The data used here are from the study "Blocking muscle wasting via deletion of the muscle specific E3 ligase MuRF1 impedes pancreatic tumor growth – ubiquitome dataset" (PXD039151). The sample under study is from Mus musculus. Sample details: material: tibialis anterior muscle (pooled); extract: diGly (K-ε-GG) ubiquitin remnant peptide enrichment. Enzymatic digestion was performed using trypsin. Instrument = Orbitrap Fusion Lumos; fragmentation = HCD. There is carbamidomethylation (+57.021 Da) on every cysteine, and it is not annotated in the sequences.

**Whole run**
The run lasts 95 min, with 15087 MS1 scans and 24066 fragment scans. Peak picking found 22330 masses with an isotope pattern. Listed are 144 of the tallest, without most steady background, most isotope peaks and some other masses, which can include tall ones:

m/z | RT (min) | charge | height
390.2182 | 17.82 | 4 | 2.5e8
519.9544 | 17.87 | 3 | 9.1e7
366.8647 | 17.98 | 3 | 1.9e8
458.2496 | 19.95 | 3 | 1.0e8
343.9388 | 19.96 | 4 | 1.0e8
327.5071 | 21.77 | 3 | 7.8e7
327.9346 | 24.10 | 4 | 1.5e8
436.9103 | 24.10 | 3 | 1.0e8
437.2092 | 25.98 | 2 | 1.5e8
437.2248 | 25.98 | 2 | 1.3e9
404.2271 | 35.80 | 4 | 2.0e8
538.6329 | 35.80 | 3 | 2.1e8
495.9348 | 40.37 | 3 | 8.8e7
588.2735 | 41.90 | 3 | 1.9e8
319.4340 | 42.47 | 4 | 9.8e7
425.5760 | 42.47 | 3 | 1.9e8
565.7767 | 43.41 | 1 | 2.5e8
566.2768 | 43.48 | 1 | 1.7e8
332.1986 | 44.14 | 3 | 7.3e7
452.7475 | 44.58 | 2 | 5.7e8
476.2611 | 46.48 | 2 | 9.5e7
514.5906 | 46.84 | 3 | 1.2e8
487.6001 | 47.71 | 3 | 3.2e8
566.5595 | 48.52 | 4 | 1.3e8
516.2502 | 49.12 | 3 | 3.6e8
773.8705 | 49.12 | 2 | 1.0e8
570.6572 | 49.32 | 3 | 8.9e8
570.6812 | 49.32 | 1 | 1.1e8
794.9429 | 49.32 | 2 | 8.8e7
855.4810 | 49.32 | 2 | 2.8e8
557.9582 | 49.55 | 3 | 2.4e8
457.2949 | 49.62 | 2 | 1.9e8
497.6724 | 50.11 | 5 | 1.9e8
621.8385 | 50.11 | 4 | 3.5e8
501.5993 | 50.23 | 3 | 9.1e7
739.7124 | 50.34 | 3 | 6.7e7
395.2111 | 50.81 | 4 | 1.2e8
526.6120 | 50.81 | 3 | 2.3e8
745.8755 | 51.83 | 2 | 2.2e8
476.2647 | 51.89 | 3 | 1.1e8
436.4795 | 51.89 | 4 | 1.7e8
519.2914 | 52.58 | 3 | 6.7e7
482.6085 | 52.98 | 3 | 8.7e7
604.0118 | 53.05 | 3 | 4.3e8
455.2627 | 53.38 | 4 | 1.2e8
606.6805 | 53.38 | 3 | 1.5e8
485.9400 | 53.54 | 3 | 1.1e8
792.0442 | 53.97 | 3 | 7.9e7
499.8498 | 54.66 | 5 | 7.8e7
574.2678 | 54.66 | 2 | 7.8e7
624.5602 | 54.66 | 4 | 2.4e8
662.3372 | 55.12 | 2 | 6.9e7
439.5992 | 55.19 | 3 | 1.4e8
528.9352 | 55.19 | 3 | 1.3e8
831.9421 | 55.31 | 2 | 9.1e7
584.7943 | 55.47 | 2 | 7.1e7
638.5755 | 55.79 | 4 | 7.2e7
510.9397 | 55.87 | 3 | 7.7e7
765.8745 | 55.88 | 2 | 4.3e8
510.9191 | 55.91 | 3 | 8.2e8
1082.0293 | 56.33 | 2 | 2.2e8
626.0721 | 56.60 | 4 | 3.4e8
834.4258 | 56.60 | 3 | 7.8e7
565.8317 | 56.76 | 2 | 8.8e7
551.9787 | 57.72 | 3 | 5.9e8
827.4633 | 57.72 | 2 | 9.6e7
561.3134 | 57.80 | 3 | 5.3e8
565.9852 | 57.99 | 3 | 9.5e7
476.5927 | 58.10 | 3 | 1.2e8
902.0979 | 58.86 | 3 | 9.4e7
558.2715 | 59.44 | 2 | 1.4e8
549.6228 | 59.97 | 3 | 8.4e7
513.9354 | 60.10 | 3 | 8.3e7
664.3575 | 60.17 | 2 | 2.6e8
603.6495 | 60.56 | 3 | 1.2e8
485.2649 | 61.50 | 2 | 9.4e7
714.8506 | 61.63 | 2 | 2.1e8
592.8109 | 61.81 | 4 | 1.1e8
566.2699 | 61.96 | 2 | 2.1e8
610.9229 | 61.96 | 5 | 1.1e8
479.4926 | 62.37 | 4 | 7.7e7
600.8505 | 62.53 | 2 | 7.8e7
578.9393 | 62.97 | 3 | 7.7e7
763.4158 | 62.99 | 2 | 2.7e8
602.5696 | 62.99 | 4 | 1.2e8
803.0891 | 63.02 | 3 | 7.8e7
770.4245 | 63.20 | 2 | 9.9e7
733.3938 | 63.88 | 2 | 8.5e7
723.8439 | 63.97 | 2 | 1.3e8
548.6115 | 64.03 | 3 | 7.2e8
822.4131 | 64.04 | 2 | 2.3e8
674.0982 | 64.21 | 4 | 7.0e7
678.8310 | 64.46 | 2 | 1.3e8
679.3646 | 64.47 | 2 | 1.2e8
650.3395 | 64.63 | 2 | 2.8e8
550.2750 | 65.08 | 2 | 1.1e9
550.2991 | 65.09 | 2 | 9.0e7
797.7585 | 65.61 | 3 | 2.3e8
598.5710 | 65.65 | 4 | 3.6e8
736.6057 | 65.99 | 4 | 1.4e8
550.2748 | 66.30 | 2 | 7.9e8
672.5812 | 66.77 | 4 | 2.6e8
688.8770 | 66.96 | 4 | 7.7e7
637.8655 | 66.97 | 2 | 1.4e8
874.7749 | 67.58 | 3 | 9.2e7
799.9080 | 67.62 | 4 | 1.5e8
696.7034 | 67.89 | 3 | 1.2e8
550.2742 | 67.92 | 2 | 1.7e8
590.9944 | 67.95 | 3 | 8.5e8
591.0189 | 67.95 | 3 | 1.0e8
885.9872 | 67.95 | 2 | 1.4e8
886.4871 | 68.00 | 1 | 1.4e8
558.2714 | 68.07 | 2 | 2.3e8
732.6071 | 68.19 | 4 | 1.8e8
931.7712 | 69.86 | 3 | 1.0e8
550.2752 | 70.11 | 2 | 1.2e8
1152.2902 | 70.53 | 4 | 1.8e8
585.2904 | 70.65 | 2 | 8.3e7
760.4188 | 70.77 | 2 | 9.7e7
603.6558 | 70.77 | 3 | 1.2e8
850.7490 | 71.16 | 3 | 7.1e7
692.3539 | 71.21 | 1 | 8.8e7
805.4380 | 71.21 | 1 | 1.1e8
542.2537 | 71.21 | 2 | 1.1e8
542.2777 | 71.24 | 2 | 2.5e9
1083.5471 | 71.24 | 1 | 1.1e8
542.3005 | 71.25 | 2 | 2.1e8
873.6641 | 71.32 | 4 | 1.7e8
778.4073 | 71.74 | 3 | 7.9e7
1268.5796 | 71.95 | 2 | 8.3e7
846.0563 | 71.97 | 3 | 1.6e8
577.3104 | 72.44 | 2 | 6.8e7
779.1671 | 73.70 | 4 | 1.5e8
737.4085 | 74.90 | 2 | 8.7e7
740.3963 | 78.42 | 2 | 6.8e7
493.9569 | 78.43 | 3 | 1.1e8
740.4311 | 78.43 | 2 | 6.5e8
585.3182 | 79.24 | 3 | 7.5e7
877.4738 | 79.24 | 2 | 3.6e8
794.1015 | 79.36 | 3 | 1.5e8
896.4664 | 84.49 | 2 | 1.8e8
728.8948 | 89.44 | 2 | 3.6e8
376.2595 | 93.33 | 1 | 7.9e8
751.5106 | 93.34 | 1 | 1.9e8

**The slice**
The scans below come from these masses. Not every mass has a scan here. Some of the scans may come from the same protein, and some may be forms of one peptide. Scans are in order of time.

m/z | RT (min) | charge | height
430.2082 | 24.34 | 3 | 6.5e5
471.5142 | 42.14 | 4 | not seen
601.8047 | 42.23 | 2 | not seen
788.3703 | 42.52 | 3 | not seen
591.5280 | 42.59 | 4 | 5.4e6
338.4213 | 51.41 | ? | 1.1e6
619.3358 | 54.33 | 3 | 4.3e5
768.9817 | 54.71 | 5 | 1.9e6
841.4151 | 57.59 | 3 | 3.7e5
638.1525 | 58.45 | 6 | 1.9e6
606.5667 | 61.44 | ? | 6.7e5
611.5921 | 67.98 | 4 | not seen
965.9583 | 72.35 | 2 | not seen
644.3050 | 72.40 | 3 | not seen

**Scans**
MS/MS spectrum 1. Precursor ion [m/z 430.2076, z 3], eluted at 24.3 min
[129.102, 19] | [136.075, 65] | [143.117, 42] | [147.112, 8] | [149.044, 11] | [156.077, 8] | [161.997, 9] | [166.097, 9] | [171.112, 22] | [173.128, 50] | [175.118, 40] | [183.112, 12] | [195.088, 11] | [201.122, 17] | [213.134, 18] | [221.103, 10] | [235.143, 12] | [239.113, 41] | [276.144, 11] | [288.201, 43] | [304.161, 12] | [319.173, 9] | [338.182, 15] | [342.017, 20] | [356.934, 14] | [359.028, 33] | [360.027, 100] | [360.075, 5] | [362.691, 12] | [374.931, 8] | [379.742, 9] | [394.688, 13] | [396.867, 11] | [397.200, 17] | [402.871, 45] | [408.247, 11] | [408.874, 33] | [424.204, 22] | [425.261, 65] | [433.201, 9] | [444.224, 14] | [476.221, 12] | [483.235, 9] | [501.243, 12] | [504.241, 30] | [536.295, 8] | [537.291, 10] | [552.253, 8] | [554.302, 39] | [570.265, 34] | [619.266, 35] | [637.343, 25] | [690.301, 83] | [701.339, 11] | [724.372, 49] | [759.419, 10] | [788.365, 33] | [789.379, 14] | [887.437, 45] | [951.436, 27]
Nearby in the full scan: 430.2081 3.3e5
Interpretation: HTVYSM(+15.99)EHIR
Conf.: almost certain, 99%
Other contenders: -
Protein: Alpha-actinin-3 (Actn3, O88990)
Matched peaks: immonium Y = 136.075 | y1 = 175.118 | y3(2+) = 213.134 | b2-H2O = 221.103 | b2 = 239.113 | y2 = 288.201 | b3 = 338.182 | y6-CH4SO(2+) = 362.691 | y6(2+) = 394.688 | precursor-CH4SO(3+) = 408.874 | precursor-H2O(3+) = 424.204 | y3 = 425.261 | y7(2+) = 476.221 | b4-H2O = 483.235 | b4 = 501.243 | y4-H2O = 536.295 | y4 = 554.302 | b5-H2O = 570.265 | y5-CH4SO = 637.343 | y5 = 701.339 | y6-CH4SO = 724.372 | y6 = 788.365 | y7-CH4SO = 887.437 | y7 = 951.436

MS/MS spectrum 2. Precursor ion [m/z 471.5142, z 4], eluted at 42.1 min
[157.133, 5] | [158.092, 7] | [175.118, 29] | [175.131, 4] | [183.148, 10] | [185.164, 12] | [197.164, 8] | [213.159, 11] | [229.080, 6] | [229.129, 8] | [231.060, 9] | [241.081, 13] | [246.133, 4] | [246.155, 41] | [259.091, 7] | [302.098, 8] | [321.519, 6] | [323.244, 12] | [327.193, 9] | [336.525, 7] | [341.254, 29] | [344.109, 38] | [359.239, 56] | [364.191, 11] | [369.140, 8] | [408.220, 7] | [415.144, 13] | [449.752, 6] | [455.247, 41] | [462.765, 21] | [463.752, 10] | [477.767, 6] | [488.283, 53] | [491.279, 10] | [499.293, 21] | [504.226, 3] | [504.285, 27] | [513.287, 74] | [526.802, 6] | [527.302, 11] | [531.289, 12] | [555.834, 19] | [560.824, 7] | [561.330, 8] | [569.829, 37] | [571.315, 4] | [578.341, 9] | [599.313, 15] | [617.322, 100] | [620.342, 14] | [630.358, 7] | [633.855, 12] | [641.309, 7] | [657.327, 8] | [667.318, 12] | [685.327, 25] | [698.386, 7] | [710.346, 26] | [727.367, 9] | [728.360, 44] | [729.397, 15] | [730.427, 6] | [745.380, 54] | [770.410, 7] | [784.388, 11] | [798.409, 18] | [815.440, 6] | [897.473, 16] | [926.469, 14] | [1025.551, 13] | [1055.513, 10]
Interpretation: KLVPSRDQTLQEELAR
Conf.: almost certain, 99%
Other contenders: -
Protein: Alpha-actinin-3 (Actn3, O88990)
Matched peaks: y1-NH3 = 158.092 | y1 = 175.118 | int LV-CO = 185.164 | int LV = 213.159 | y2-NH3 = 229.129 | int EE-H2O = 241.081 | y2 = 246.155 | int EE = 259.091 | b3-H2O = 323.244 | b3 = 341.254 | y3 = 359.239 | y6-H2O(2+) = 364.191 | b8(2+) = 462.765 | y4 = 488.283 | b9-H2O(2+) = 504.285 | b9(2+) = 513.287 | b10-H2O(2+) = 560.824 | b10-H2O(2+) M+1 = 561.330 | b10(2+) = 569.829 | y5-H2O = 599.313 | y5 = 617.322 | b11(2+) = 633.855 | int PSRDQT = 685.327 | b12(2+) = 698.386 | y6-H2O = 727.367 | y6-NH3 = 728.360 | y6 = 745.380

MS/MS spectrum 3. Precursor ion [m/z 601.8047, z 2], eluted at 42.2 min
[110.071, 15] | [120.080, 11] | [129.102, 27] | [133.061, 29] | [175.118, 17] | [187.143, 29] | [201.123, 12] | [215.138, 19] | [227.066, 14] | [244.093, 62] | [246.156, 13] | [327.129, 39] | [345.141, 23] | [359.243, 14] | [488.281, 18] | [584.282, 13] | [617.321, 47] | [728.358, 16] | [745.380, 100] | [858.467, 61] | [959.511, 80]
Compared with scan 2, the neutral mass is about 680.43 Da lighter. Recurring here: that scan's y1, y2, y3, y4, y5 and y6.
Interpretation: DQTLQEELAR
Conf.: almost certain, 99%
Other contenders: -
Protein: Alpha-actinin-3 (Actn3, O88990)
Matched peaks: y1 = 175.118 | int TL-CO = 187.143 | int TL = 215.138 | b2-NH3 = 227.066 | b2 = 244.093 | y2 = 246.156 | b3-H2O = 327.129 | b3 = 345.141 | y3 = 359.243 | y4 = 488.281 | y5 = 617.321 | y6-NH3 = 728.358 | y6 = 745.380 | y7 = 858.467 | y8 = 959.511

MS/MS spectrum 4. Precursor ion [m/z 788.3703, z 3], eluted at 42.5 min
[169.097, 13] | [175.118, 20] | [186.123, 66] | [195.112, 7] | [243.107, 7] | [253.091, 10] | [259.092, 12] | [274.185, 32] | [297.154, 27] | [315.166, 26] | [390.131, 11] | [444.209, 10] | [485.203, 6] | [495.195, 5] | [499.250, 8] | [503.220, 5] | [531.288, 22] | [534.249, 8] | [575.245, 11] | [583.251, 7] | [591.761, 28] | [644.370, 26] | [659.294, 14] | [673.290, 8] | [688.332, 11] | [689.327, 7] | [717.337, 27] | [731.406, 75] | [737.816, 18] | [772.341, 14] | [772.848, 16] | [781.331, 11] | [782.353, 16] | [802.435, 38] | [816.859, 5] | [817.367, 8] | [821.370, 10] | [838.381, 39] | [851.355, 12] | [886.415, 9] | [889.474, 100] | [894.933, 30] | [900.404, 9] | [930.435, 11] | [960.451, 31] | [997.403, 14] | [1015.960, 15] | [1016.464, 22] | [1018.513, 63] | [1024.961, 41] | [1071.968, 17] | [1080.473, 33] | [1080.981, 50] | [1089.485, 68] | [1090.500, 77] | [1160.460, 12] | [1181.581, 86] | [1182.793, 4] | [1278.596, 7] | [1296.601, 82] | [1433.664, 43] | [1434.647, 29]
Interpretation: GKEEMLNQHDYESASLQEVR
Conf.: almost certain, 99%
Other contenders: -
Protein: Alpha-actinin-3 (Actn3, O88990)
Matched peaks: b2-NH3 = 169.097 | y1 = 175.118 | b2 = 186.123 | int NQ = 243.107 | int HD = 253.091 | int EE = 259.092 | y2 = 274.185 | b3-H2O = 297.154 | b3 = 315.166 | int EEM = 390.131 | b4 = 444.209 | int NQHD = 495.195 | int EEML = 503.220 | y4 = 531.288 | b9(2+) = 534.249 | b5 = 575.245 | b10-NH3(2+) = 583.251 | b10(2+) = 591.761 | y5 = 644.370 | b11(2+) = 673.290 | b6 = 688.332 | y12(2+) = 717.337 | y6 = 731.406 | b12(2+) = 737.816 | y13-NH3(2+) = 772.848 | b13(2+) = 781.331 | precursor-H2O(3+) = 782.353 | y7 = 802.435 | b14(2+) = 816.859 | b14(2+) M+1 = 817.367 | y14(2+) = 838.381 | b15-H2O(2+) = 851.355 | y15-NH3(2+) = 886.415 | y8 = 889.474 | y15(2+) = 894.933 | b8 = 930.435 | y16(2+) = 960.451 | y17-H2O(2+) = 1015.960 | y17-NH3(2+) = 1016.464 | y9 = 1018.513 | y17(2+) = 1024.961 | y18-H2O(2+) = 1080.473 | y18-NH3(2+) = 1080.981 | y18(2+) = 1089.485 | y10 = 1181.581 | y11-H2O = 1278.596 | y11 = 1296.601 | y12 = 1433.664

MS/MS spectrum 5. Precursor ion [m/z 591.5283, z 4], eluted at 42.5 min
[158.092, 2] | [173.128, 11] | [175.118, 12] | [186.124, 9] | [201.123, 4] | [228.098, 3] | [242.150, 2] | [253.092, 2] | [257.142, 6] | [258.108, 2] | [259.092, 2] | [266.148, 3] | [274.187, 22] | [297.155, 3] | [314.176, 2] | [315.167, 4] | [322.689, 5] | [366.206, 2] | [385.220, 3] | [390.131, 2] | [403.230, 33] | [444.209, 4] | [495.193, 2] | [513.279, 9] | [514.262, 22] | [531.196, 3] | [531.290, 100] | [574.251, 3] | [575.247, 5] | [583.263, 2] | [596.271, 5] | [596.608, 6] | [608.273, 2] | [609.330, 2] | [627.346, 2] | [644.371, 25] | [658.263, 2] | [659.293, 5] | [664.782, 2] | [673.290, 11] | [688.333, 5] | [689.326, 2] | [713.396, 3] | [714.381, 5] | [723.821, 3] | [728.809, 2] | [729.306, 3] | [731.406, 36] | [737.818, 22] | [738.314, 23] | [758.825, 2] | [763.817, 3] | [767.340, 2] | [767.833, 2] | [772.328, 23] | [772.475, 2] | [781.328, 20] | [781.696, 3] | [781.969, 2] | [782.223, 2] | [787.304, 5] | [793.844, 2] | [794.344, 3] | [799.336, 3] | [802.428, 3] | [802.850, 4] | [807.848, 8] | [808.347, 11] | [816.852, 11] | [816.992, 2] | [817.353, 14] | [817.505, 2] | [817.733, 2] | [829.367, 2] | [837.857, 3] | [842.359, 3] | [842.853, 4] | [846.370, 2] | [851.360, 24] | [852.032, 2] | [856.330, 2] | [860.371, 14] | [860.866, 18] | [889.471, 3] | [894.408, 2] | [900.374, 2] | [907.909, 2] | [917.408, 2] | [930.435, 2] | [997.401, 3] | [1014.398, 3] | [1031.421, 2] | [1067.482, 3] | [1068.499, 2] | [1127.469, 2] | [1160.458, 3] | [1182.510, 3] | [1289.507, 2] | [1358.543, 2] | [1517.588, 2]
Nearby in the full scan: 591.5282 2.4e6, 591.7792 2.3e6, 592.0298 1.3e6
Same neutral mass as scan 4, in a different charge state and at about the same time. Shared peaks include that scan's b14(2+), y1, y2, y4, y5, y6, y7 and y8.
Interpretation: GKEEMLNQHDYESASLQEVR
Conf.: almost certain, 99%
Other contenders: -
Protein: Alpha-actinin-3 (Actn3, O88990)
Matched peaks: y1-NH3 = 158.092 | int SL-CO = 173.128 | y1 = 175.118 | b2 = 186.124 | int SL = 201.123 | int LQ = 242.150 | int HD = 253.092 | y4-H2O(2+) = 257.142 | int QE = 258.108 | int EE = 259.092 | y4(2+) = 266.148 | y2 = 274.187 | b3-H2O = 297.155 | y5-NH3(2+) = 314.176 | b3 = 315.167 | y5(2+) = 322.689 | y6(2+) = 366.206 | y3-H2O = 385.220 | int EEM = 390.131 | y3 = 403.230 | b4 = 444.209 | int NQHD = 495.193 | y4-H2O = 513.279 | y4-NH3 = 514.262 | y4 = 531.290 | b5 = 575.247 | y5-NH3 = 627.346 | y5 = 644.371 | b11-NH3(2+) = 664.782 | b11(2+) = 673.290 | b6 = 688.333 | y6-H2O = 713.396 | y6-NH3 = 714.381 | b12-H2O(2+) = 728.809 | b12-NH3(2+) = 729.306 | y6 = 731.406 | b12(2+) = 737.818 | b12(2+) M+1 = 738.314 | b13-H2O(2+) = 772.328 | b13(2+) = 781.328 | y7 = 802.428 | b14-H2O(2+) = 807.848 | b14-NH3(2+) = 808.347 | b14(2+) = 816.852 | b14(2+) M+1 = 817.353 | b15-H2O(2+) = 851.360 | b15(2+) = 860.371 | b15(2+) M+1 = 860.866 | y8 = 889.471 | b16-H2O(2+) = 907.909 | b8 = 930.435 | b9 = 1067.482 | b10 = 1182.510

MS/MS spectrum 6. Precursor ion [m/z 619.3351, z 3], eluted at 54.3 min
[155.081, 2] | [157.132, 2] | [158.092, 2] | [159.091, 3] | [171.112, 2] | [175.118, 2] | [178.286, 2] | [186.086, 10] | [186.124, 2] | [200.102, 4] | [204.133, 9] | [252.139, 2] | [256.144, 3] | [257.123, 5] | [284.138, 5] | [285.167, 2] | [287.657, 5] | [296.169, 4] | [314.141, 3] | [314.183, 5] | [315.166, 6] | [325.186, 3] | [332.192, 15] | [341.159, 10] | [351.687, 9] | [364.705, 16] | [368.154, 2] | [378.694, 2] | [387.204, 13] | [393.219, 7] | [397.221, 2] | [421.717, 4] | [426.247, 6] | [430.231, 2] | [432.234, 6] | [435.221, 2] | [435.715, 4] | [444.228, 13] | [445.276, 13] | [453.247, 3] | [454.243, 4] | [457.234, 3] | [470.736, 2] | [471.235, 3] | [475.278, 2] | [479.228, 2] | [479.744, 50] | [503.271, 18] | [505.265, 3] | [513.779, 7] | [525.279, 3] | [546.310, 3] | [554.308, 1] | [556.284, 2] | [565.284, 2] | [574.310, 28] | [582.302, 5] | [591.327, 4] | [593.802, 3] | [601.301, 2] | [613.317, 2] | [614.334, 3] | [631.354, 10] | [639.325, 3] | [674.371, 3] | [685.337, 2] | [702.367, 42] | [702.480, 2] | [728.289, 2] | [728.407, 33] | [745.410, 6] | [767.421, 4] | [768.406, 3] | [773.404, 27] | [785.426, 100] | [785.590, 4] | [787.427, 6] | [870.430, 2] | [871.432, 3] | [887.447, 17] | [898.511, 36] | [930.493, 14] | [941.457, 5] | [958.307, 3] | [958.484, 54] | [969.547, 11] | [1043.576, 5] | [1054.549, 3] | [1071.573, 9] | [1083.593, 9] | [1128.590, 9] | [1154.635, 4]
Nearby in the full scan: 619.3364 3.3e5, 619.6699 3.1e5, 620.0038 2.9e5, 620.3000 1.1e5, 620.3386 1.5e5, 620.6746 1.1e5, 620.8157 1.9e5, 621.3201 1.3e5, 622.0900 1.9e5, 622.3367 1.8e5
Interpretation: RQFAAQANAIGPWIQGK
Conf.: almost certain, 99%
Other contenders: -
Protein: Alpha-actinin-3 (Actn3, O88990)
Matched peaks: int GP = 155.081 | int AN-CO = 158.092 | immonium W = 159.091 | int IG = 171.112 | int AN = 186.086 | y2-H2O = 186.124 | int AQ = 200.102 | y2 = 204.133 | b4(2+) = 252.139 | int PW-CO = 256.144 | int ANA = 257.123 | int PW = 284.138 | b2 = 285.167 | b5(2+) = 287.657 | y3-H2O = 314.183 | y3-NH3 = 315.166 | y3 = 332.192 | int GPW = 341.159 | b6(2+) = 351.687 | y6(2+) = 364.705 | b7-NH3(2+) = 378.694 | b7(2+) = 387.204 | y7(2+) = 393.219 | int PWI = 397.221 | b3 = 432.234 | b8-H2O(2+) = 435.221 | b8-NH3(2+) = 435.715 | b8(2+) = 444.228 | y4 = 445.276 | int IGPW = 454.243 | b9-H2O(2+) = 470.736 | b9-NH3(2+) = 471.235 | a4 = 475.278 | b9(2+) = 479.744 | b4 = 503.271 | int PWIQ = 525.279 | a5 = 546.310 | b11-NH3(2+) = 556.284 | b5 = 574.310 | int PWIQG = 582.302 | b12(2+) = 613.317 | y5-NH3 = 614.334 | y5 = 631.354 | a6 = 674.371 | b6-NH3 = 685.337 | b6 = 702.367 | y6 = 728.407 | a7 = 745.410 | y7-NH3 = 768.406 | b7 = 773.404 | y7 = 785.426 | b8 = 887.447 | y8 = 898.511 | a9 = 930.493 | b9-NH3 = 941.457 | b9 = 958.484 | y9 = 969.547 | a10 = 1043.576 | b10-NH3 = 1054.549 | b10 = 1071.573 | y10 = 1083.593 | b11 = 1128.590 | y11 = 1154.635

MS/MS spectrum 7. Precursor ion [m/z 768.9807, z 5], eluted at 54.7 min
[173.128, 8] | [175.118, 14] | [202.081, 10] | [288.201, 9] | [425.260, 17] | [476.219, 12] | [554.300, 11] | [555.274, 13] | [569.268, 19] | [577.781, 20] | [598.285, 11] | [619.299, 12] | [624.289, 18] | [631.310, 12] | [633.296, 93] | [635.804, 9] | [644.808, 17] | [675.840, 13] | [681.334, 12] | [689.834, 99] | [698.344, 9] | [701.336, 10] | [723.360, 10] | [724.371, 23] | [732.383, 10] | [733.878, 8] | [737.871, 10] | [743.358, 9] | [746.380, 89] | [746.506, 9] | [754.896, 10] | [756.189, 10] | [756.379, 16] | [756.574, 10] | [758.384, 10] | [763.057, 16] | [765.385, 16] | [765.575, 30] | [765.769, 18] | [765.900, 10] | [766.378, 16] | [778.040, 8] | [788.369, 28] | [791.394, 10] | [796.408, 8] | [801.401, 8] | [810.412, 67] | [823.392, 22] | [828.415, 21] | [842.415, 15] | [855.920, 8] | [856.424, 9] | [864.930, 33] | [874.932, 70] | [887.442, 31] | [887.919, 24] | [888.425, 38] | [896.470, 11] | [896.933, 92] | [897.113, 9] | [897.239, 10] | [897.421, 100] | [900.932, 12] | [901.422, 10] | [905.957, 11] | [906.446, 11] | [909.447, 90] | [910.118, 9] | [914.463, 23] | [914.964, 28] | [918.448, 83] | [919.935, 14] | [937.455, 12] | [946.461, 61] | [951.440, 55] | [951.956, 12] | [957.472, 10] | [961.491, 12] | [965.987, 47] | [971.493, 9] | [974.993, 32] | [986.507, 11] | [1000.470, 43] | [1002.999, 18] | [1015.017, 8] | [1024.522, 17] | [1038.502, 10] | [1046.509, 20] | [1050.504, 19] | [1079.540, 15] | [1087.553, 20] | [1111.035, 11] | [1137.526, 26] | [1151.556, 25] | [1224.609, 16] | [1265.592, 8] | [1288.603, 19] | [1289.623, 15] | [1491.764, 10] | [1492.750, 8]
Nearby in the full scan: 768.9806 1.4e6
Interpretation: SNIDRLEGDHQLLQESLVFDNKHTVYSM(+15.99)EHIR isolated at M+1
Conf.: almost certain, 99%
Other contenders: -
Protein: Alpha-actinin-3 (Actn3, O88990)
Matched peaks: y1 = 175.118 | b2 = 202.081 | y2 = 288.201 | y3 = 425.260 | y7(2+) = 476.219 | y4 = 554.300 | b10(2+) = 569.268 | y14(3+) = 598.285 | b11-H2O(2+) = 624.289 | y15(3+) = 631.310 | b11(2+) = 633.296 | y10-H2O(2+) = 635.804 | y10(2+) = 644.808 | b12-NH3(2+) = 681.334 | b12(2+) = 689.834 | y5 = 701.336 | y6-CH4SO = 724.371 | b19(3+) = 732.383 | b13-NH3(2+) = 737.871 | b13(2+) = 746.380 | precursor-NH3(5+) = 765.385 | y6 = 788.369 | y13-CH4SO(2+) = 791.394 | b14-H2O(2+) = 801.401 | b14(2+) = 810.412 | y13(2+) = 823.392 | b7 = 828.415 | y14-CH4SO(2+) = 864.930 | b15(2+) = 874.932 | y14-H2O(2+) = 887.919 | y14-NH3(2+) = 888.425 | y14(2+) = 896.933 | b23(3+) = 897.113 | b16-H2O(2+) = 909.447 | y15-CH4SO(2+) = 914.463 | y15-CH4SO(2+) M+1 = 914.964 | b16(2+) = 918.448 | y15-H2O(2+) = 937.455 | y15(2+) = 946.461 | y7 = 951.440 | b17-H2O(2+) = 965.987 | b17(2+) = 974.993 | y8-CH4SO = 986.507 | b9 = 1000.470 | y16(2+) = 1002.999 | b18(2+) = 1024.522 | y17(2+) = 1046.509 | y8 = 1050.504 | y9-CH4SO = 1087.553 | y18(2+) = 1111.035 | b10 = 1137.526 | y9 = 1151.556 | y10-CH4SO = 1224.609 | b11 = 1265.592 | y10 = 1288.603 | b13 = 1491.764

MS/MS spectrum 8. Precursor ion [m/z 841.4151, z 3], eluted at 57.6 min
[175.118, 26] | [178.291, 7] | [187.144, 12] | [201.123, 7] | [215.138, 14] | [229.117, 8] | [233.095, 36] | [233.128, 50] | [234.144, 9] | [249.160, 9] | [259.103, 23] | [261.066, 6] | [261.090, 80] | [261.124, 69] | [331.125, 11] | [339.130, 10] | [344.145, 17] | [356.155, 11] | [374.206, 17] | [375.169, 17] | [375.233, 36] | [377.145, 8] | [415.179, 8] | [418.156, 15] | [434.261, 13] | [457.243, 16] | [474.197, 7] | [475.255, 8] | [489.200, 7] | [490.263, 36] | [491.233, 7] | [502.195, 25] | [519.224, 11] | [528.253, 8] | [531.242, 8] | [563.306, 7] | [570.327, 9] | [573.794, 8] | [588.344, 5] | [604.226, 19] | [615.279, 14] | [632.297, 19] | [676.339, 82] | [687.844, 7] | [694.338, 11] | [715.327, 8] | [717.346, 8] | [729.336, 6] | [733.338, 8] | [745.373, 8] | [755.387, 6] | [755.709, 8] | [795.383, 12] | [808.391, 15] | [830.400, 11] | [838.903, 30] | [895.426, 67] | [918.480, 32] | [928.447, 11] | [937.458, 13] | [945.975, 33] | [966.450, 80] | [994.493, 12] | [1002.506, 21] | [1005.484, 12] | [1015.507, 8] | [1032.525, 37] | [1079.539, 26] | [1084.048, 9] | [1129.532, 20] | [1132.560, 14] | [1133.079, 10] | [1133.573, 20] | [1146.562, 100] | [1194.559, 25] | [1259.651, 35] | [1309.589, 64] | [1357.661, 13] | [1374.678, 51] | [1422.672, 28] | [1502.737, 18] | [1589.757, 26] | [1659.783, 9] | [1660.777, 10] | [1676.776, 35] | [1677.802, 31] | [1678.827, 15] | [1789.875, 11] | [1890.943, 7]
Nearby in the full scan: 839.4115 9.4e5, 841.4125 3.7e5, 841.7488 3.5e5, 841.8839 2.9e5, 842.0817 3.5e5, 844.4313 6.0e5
Interpretation: SGNPYITLSSQDINNK(+114.04)WDTVR
Conf.: almost certain, 99%
Other contenders: -
Protein: Alpha-actinin-3 (Actn3, O88990)
Matched peaks: y1 = 175.118 | int IT-CO = 187.144 | int LS = 201.123 | int IT = 215.138 | int DI = 229.117 | int PY-CO = 233.128 | b3 = 259.103 | int PY = 261.124 | int SQD = 331.125 | b4-NH3 = 339.130 | b4 = 356.155 | int PYI = 374.206 | int NPY = 375.169 | y3 = 375.233 | int SSQD = 418.156 | int PYIT = 475.255 | y4 = 490.263 | b5-NH3 = 502.195 | b5 = 519.224 | y8(2+) = 573.794 | b6-NH3 = 615.279 | b6 = 632.297 | y5 = 676.339 | y10(2+) = 687.844 | b7-H2O = 715.327 | b7 = 733.338 | y12(2+) = 795.383 | y13-NH3(2+) = 830.400 | y13(2+) = 838.903 | y6 = 918.480 | y15-NH3(2+) = 937.458 | y15(2+) = 945.975 | y16(2+) = 1002.506 | y7-NH3 = 1015.507 | y7 = 1032.525 | y17(2+) = 1084.048 | y8-NH3 = 1129.532 | y18(2+) = 1132.560 | y8 = 1146.562 | y9 = 1259.651 | y10-NH3 = 1357.661 | y10 = 1374.678 | y11 = 1502.737 | y12 = 1589.757 | y13-NH3 = 1659.783 | y13-NH3 M+1 = 1660.777 | y13 = 1676.776 | y14 = 1789.875 | y15 = 1890.943
Another precursor seems to contribute: MEIDDLASNMETVSK, 2+, precursor 841.88. Ions: y2 = 234.144 | b2 = 261.090 | y4 = 434.261 | b4 = 489.200 | y5 = 563.306 | b5 = 604.226 | y6 = 694.338 | y7 = 808.391 | y9 = 966.450 | y10 = 1079.539 | y11 = 1194.559 | y12 = 1309.589 | y13 = 1422.672

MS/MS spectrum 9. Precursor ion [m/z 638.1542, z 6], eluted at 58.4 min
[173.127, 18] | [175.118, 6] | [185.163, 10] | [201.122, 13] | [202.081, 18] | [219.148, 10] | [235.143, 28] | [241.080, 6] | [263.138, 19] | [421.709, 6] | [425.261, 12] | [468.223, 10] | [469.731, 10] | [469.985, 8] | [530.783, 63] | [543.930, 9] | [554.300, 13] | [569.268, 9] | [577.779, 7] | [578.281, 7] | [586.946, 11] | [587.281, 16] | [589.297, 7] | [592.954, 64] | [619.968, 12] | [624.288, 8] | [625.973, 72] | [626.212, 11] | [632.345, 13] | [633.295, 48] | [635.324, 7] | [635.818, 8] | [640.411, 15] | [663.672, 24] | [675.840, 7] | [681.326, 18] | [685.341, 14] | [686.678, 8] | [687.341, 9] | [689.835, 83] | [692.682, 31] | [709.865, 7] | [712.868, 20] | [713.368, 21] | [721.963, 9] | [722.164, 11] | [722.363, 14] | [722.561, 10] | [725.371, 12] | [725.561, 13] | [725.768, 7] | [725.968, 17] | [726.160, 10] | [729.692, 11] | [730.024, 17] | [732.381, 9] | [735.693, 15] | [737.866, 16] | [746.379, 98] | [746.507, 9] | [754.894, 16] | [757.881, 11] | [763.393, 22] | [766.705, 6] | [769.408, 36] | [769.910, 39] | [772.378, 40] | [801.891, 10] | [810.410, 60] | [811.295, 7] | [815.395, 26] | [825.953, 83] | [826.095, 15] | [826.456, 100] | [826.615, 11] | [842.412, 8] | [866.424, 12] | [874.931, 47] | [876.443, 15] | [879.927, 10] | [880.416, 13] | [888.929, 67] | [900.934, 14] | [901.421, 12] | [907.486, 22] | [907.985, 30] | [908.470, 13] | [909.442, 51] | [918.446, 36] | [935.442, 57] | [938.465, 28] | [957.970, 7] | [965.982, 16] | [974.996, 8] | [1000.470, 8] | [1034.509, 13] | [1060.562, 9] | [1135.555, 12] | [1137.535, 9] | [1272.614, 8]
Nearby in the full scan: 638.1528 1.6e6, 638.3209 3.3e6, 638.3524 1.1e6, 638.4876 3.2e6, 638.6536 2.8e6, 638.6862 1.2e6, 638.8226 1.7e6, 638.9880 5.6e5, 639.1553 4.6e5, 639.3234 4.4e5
Compared with scan 1, this peptide measures about 2535.28 Da heavier. Recurring here: that scan's y1, y3 and y4.
Interpretation: SNIDRLEGDHQLLQESLVFDNKHTVYSMEHIR
Conf.: almost certain, 99%
Other contenders: -
Protein: Alpha-actinin-3 (Actn3, O88990)
Matched peaks: int SL-CO = 173.127 | y1 = 175.118 | int SL = 201.122 | b2 = 202.081 | int VY-CO = 235.143 | int VY = 263.138 | y3 = 425.261 | y7(2+) = 468.223 | y13(3+) = 543.930 | y4 = 554.300 | b10(2+) = 569.268 | y14(3+) = 592.954 | b11-H2O(2+) = 624.288 | y15(3+) = 625.973 | b11(2+) = 633.295 | precursor-NH3(6+) = 635.324 | y16(3+) = 663.672 | b12-NH3(2+) = 681.326 | y5 = 685.341 | b12(2+) = 689.835 | y17(3+) = 692.682 | b19(3+) = 732.381 | y18(3+) = 735.693 | b13-NH3(2+) = 737.866 | b13(2+) = 746.379 | y12(2+) = 757.881 | y6 = 772.378 | b14-NH3(2+) = 801.891 | b14(2+) = 810.410 | y13(2+) = 815.395 | b15-NH3(2+) = 866.424 | b15(2+) = 874.931 | y14-H2O(2+) = 879.927 | y14-NH3(2+) = 880.416 | y14(2+) = 888.929 | b16-H2O(2+) = 909.442 | b16(2+) = 918.446 | y7 = 935.442 | y15(2+) = 938.465 | b17-H2O(2+) = 965.982 | b17(2+) = 974.996 | b9 = 1000.470 | y8 = 1034.509 | y9 = 1135.555 | b10 = 1137.535 | y10 = 1272.614

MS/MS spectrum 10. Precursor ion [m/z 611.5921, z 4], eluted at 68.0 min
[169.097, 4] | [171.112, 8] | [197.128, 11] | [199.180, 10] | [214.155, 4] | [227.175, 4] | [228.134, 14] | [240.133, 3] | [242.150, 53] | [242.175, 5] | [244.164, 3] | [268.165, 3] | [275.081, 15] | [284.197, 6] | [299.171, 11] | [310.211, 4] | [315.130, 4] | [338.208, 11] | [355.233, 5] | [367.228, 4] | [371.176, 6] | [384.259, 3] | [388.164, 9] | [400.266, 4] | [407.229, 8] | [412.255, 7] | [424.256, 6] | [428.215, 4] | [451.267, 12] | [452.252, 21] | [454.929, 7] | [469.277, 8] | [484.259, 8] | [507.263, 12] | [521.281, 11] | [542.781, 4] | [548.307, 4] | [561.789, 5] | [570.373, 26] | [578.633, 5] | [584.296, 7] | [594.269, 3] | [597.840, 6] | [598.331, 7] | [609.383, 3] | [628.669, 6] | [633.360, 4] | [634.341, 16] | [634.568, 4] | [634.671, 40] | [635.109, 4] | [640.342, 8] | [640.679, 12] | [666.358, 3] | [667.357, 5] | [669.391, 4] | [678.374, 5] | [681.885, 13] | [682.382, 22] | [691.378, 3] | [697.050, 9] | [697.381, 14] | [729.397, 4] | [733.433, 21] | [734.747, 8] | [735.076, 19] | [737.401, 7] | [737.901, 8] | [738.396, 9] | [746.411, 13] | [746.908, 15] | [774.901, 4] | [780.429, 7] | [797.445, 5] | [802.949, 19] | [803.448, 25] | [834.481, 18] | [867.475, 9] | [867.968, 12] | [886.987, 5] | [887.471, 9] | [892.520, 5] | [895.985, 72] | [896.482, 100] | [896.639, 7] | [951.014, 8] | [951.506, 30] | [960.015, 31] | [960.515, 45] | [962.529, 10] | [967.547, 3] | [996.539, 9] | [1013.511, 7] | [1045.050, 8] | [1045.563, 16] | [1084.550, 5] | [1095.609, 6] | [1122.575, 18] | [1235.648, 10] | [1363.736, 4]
Interpretation: GAILGIQGEIQKICQTYGLRPK
Conf.: almost certain, 99%
Other contenders: -
Protein: Alpha-actinin-3 (Actn3, O88990)
Matched peaks: a3 = 214.155 | b3 = 242.150 | y2 = 244.164 | int ILG = 284.197 | int GIQ = 299.171 | int QGE = 315.130 | b4 = 355.233 | y6(2+) = 367.228 | a5 = 384.259 | y3 = 400.266 | b5 = 412.255 | int IQGE = 428.215 | y9(2+) = 561.789 | y5 = 570.373 | y16(3+) = 640.342 | y16(3+) M+1 = 640.679 | y11(2+) = 682.382 | y18(3+) = 697.050 | y18(3+) M+1 = 697.381 | y6 = 733.433 | y19(3+) = 734.747 | y19(3+) M+1 = 735.076 | y12-H2O(2+) = 737.401 | y12-NH3(2+) = 737.901 | y12(2+) = 746.411 | y12(2+) M+1 = 746.908 | y13(2+) = 802.949 | y13(2+) M+1 = 803.448 | y7 = 834.481 | y14(2+) = 867.475 | y15-H2O(2+) = 886.987 | y15-NH3(2+) = 887.471 | y15(2+) = 895.985 | y15(2+) M+1 = 896.482 | y16-H2O(2+) = 951.014 | y16-NH3(2+) = 951.506 | y16(2+) = 960.015 | y16(2+) M+1 = 960.515 | y8 = 962.529 | y18(2+) = 1045.050 | y9 = 1122.575 | y10 = 1235.648 | y11 = 1363.736
Another precursor seems to contribute: HRVSLFGTDAPAVVNCLHILAR, 4+, precursor 612.33. Ions: y5 = 609.383 | b7 = 797.445 | y8 = 996.539 | b9 = 1013.511 | b10 = 1084.550 | y9 = 1095.609

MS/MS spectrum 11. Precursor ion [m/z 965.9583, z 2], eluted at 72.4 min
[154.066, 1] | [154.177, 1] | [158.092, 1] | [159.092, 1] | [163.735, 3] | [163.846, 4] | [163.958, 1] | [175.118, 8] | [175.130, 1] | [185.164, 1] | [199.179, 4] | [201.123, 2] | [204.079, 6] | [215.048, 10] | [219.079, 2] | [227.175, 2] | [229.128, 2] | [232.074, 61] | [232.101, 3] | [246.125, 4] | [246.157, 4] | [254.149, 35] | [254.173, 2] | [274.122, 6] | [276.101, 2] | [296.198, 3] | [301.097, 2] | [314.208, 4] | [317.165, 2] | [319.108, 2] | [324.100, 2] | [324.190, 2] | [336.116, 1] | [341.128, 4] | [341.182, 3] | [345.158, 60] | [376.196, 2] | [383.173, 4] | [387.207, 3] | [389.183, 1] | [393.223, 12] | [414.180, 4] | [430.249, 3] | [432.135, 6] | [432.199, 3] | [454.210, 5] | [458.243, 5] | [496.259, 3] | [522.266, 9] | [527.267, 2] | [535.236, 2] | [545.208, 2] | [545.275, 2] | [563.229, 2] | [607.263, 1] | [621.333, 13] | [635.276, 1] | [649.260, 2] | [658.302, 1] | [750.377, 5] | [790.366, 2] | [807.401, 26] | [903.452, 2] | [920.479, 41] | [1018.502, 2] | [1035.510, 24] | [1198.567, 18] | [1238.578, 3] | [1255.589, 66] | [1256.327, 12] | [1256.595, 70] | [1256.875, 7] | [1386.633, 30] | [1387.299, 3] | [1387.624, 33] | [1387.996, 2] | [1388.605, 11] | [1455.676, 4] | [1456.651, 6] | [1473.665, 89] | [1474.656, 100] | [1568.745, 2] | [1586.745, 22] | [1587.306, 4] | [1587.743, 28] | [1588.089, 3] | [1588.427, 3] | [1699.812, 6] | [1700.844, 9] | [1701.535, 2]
Interpretation: ACLISMGYDLGEVEFAR
Conf.: almost certain, 99%
Other contenders: -
Protein: Alpha-actinin-3 (Actn3, O88990)
Matched peaks: y1-NH3 = 158.092 | y1 = 175.118 | int LI-CO = 199.179 | int IS = 201.123 | a2 = 204.079 | int SM = 219.079 | int LI = 227.175 | y2-NH3 = 229.128 | b2 = 232.074 | int CL-CO = 246.125 | y2 = 246.157 | int CL = 274.122 | int SMG = 276.101 | int LIS-H2O = 296.198 | int LIS = 314.208 | a3 = 317.165 | int GYD = 336.116 | b3 = 345.158 | y3-NH3 = 376.196 | int CLI = 387.207 | int ISMG = 389.183 | y3 = 393.223 | a4 = 430.249 | b4 = 458.243 | y4 = 522.266 | b5-H2O = 527.267 | b5 = 545.275 | y5 = 621.333 | b6-H2O = 658.302 | y6 = 750.377 | y7-NH3 = 790.366 | y7 = 807.401 | y8-NH3 = 903.452 | y8 = 920.479 | y9 = 1035.510 | y10 = 1198.567 | y11-NH3 = 1238.578 | y11 = 1255.589 | y11 M+1 = 1256.595 | y12 = 1386.633 | y13-NH3 = 1456.651 | y13 = 1473.665 | y14-H2O = 1568.745 | y14 = 1586.745 | y14 M+1 = 1587.743 | y15 = 1699.812

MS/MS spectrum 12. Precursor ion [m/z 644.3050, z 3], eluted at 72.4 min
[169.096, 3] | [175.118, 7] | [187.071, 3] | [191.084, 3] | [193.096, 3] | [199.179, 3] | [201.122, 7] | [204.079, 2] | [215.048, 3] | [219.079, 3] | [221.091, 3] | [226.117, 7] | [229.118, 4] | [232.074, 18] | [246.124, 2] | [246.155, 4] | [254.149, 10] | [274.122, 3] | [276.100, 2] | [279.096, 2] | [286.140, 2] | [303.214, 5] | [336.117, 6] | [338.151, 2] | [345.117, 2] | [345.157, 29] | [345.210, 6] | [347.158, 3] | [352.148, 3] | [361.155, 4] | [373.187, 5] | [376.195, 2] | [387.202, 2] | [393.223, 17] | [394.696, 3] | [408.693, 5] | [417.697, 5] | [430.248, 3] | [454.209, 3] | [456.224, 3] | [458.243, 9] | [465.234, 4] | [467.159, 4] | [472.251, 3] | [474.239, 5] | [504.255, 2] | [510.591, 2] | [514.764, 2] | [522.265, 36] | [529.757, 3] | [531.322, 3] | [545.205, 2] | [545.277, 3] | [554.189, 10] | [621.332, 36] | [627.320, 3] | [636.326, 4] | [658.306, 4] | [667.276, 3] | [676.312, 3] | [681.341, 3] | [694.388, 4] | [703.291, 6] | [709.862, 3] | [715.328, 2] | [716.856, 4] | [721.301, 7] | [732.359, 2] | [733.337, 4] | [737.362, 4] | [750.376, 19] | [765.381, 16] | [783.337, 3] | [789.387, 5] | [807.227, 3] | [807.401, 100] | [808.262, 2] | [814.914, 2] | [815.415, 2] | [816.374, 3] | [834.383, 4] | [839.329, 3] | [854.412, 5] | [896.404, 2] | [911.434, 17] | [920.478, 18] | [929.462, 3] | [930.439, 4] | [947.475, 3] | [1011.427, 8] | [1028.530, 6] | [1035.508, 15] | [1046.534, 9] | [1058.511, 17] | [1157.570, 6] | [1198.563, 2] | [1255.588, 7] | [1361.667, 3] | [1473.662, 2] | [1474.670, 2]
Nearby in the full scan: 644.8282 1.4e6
Same neutral mass as scan 11, in a different charge state and at about the same time. The peaks in common include that scan's y5, y6, y7, y8, y9, y10, y11 and y13.
Interpretation: ACLISMGYDLGEVEFAR
Conf.: almost certain, 99%
Other contenders: -
Protein: Alpha-actinin-3 (Actn3, O88990)
Matched peaks: y1 = 175.118 | int GE = 187.071 | int SM-CO = 191.084 | int GY-CO = 193.096 | int IS = 201.122 | a2 = 204.079 | int SM = 219.079 | int GY = 221.091 | int DL = 229.118 | b2 = 232.074 | int CL-CO = 246.124 | y2 = 246.155 | int CL = 274.122 | int SMG = 276.100 | int YD = 279.096 | int DLG = 286.140 | int GYD = 336.117 | b3 = 345.157 | y3-NH3 = 376.195 | int CLI = 387.202 | y3 = 393.223 | a4 = 430.248 | b4 = 458.243 | int MGYD = 467.159 | int CLIS = 474.239 | y4-H2O = 504.255 | y4 = 522.265 | b5 = 545.277 | y5 = 621.332 | b6-H2O = 658.306 | b6 = 676.312 | b7-H2O = 715.328 | y6-H2O = 732.359 | b7 = 733.337 | y6 = 750.376 | y7-H2O = 789.387 | y7 = 807.401 | b8 = 896.404 | y8 = 920.478 | y16(2+) = 930.439 | b9 = 1011.427 | y9 = 1035.508 | y10 = 1198.563 | y11 = 1255.588 | y13 = 1473.662 | y13 M+1 = 1474.670

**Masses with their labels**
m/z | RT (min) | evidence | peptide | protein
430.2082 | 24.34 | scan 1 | HTVYSM(+15.99)EHIR | Actn3
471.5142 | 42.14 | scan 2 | KLVPSRDQTLQEELAR | Actn3
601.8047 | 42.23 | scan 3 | DQTLQEELAR | Actn3
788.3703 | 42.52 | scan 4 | GKEEMLNQHDYESASLQEVR | Actn3
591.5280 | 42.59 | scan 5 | GKEEMLNQHDYESASLQEVR | Actn3
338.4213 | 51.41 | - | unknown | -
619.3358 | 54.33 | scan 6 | RQFAAQANAIGPWIQGK | Actn3
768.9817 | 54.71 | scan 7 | SNIDRLEGDHQLLQESLVFDNKHTVYSM(+15.99)EHIR isolated at M+1 | Actn3
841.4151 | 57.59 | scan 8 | SGNPYITLSSQDINNK(+114.04)WDTVR | Actn3
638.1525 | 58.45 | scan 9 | SNIDRLEGDHQLLQESLVFDNKHTVYSMEHIR | Actn3
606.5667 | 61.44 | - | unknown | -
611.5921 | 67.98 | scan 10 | GAILGIQGEIQKICQTYGLRPK | Actn3
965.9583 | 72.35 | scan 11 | ACLISMGYDLGEVEFAR | Actn3
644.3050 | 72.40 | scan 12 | ACLISMGYDLGEVEFAR | Actn3

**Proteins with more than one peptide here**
- Scans 1, 2, 3, 4, 5, 6, 7, 8, 9, 10, 11 and 12: 9 peptides of Alpha-actinin-3 (Actn3, O88990). These scans cover residues 425-444, 579-637, 646-662, 696-727 and 786-802 of its 900 residues.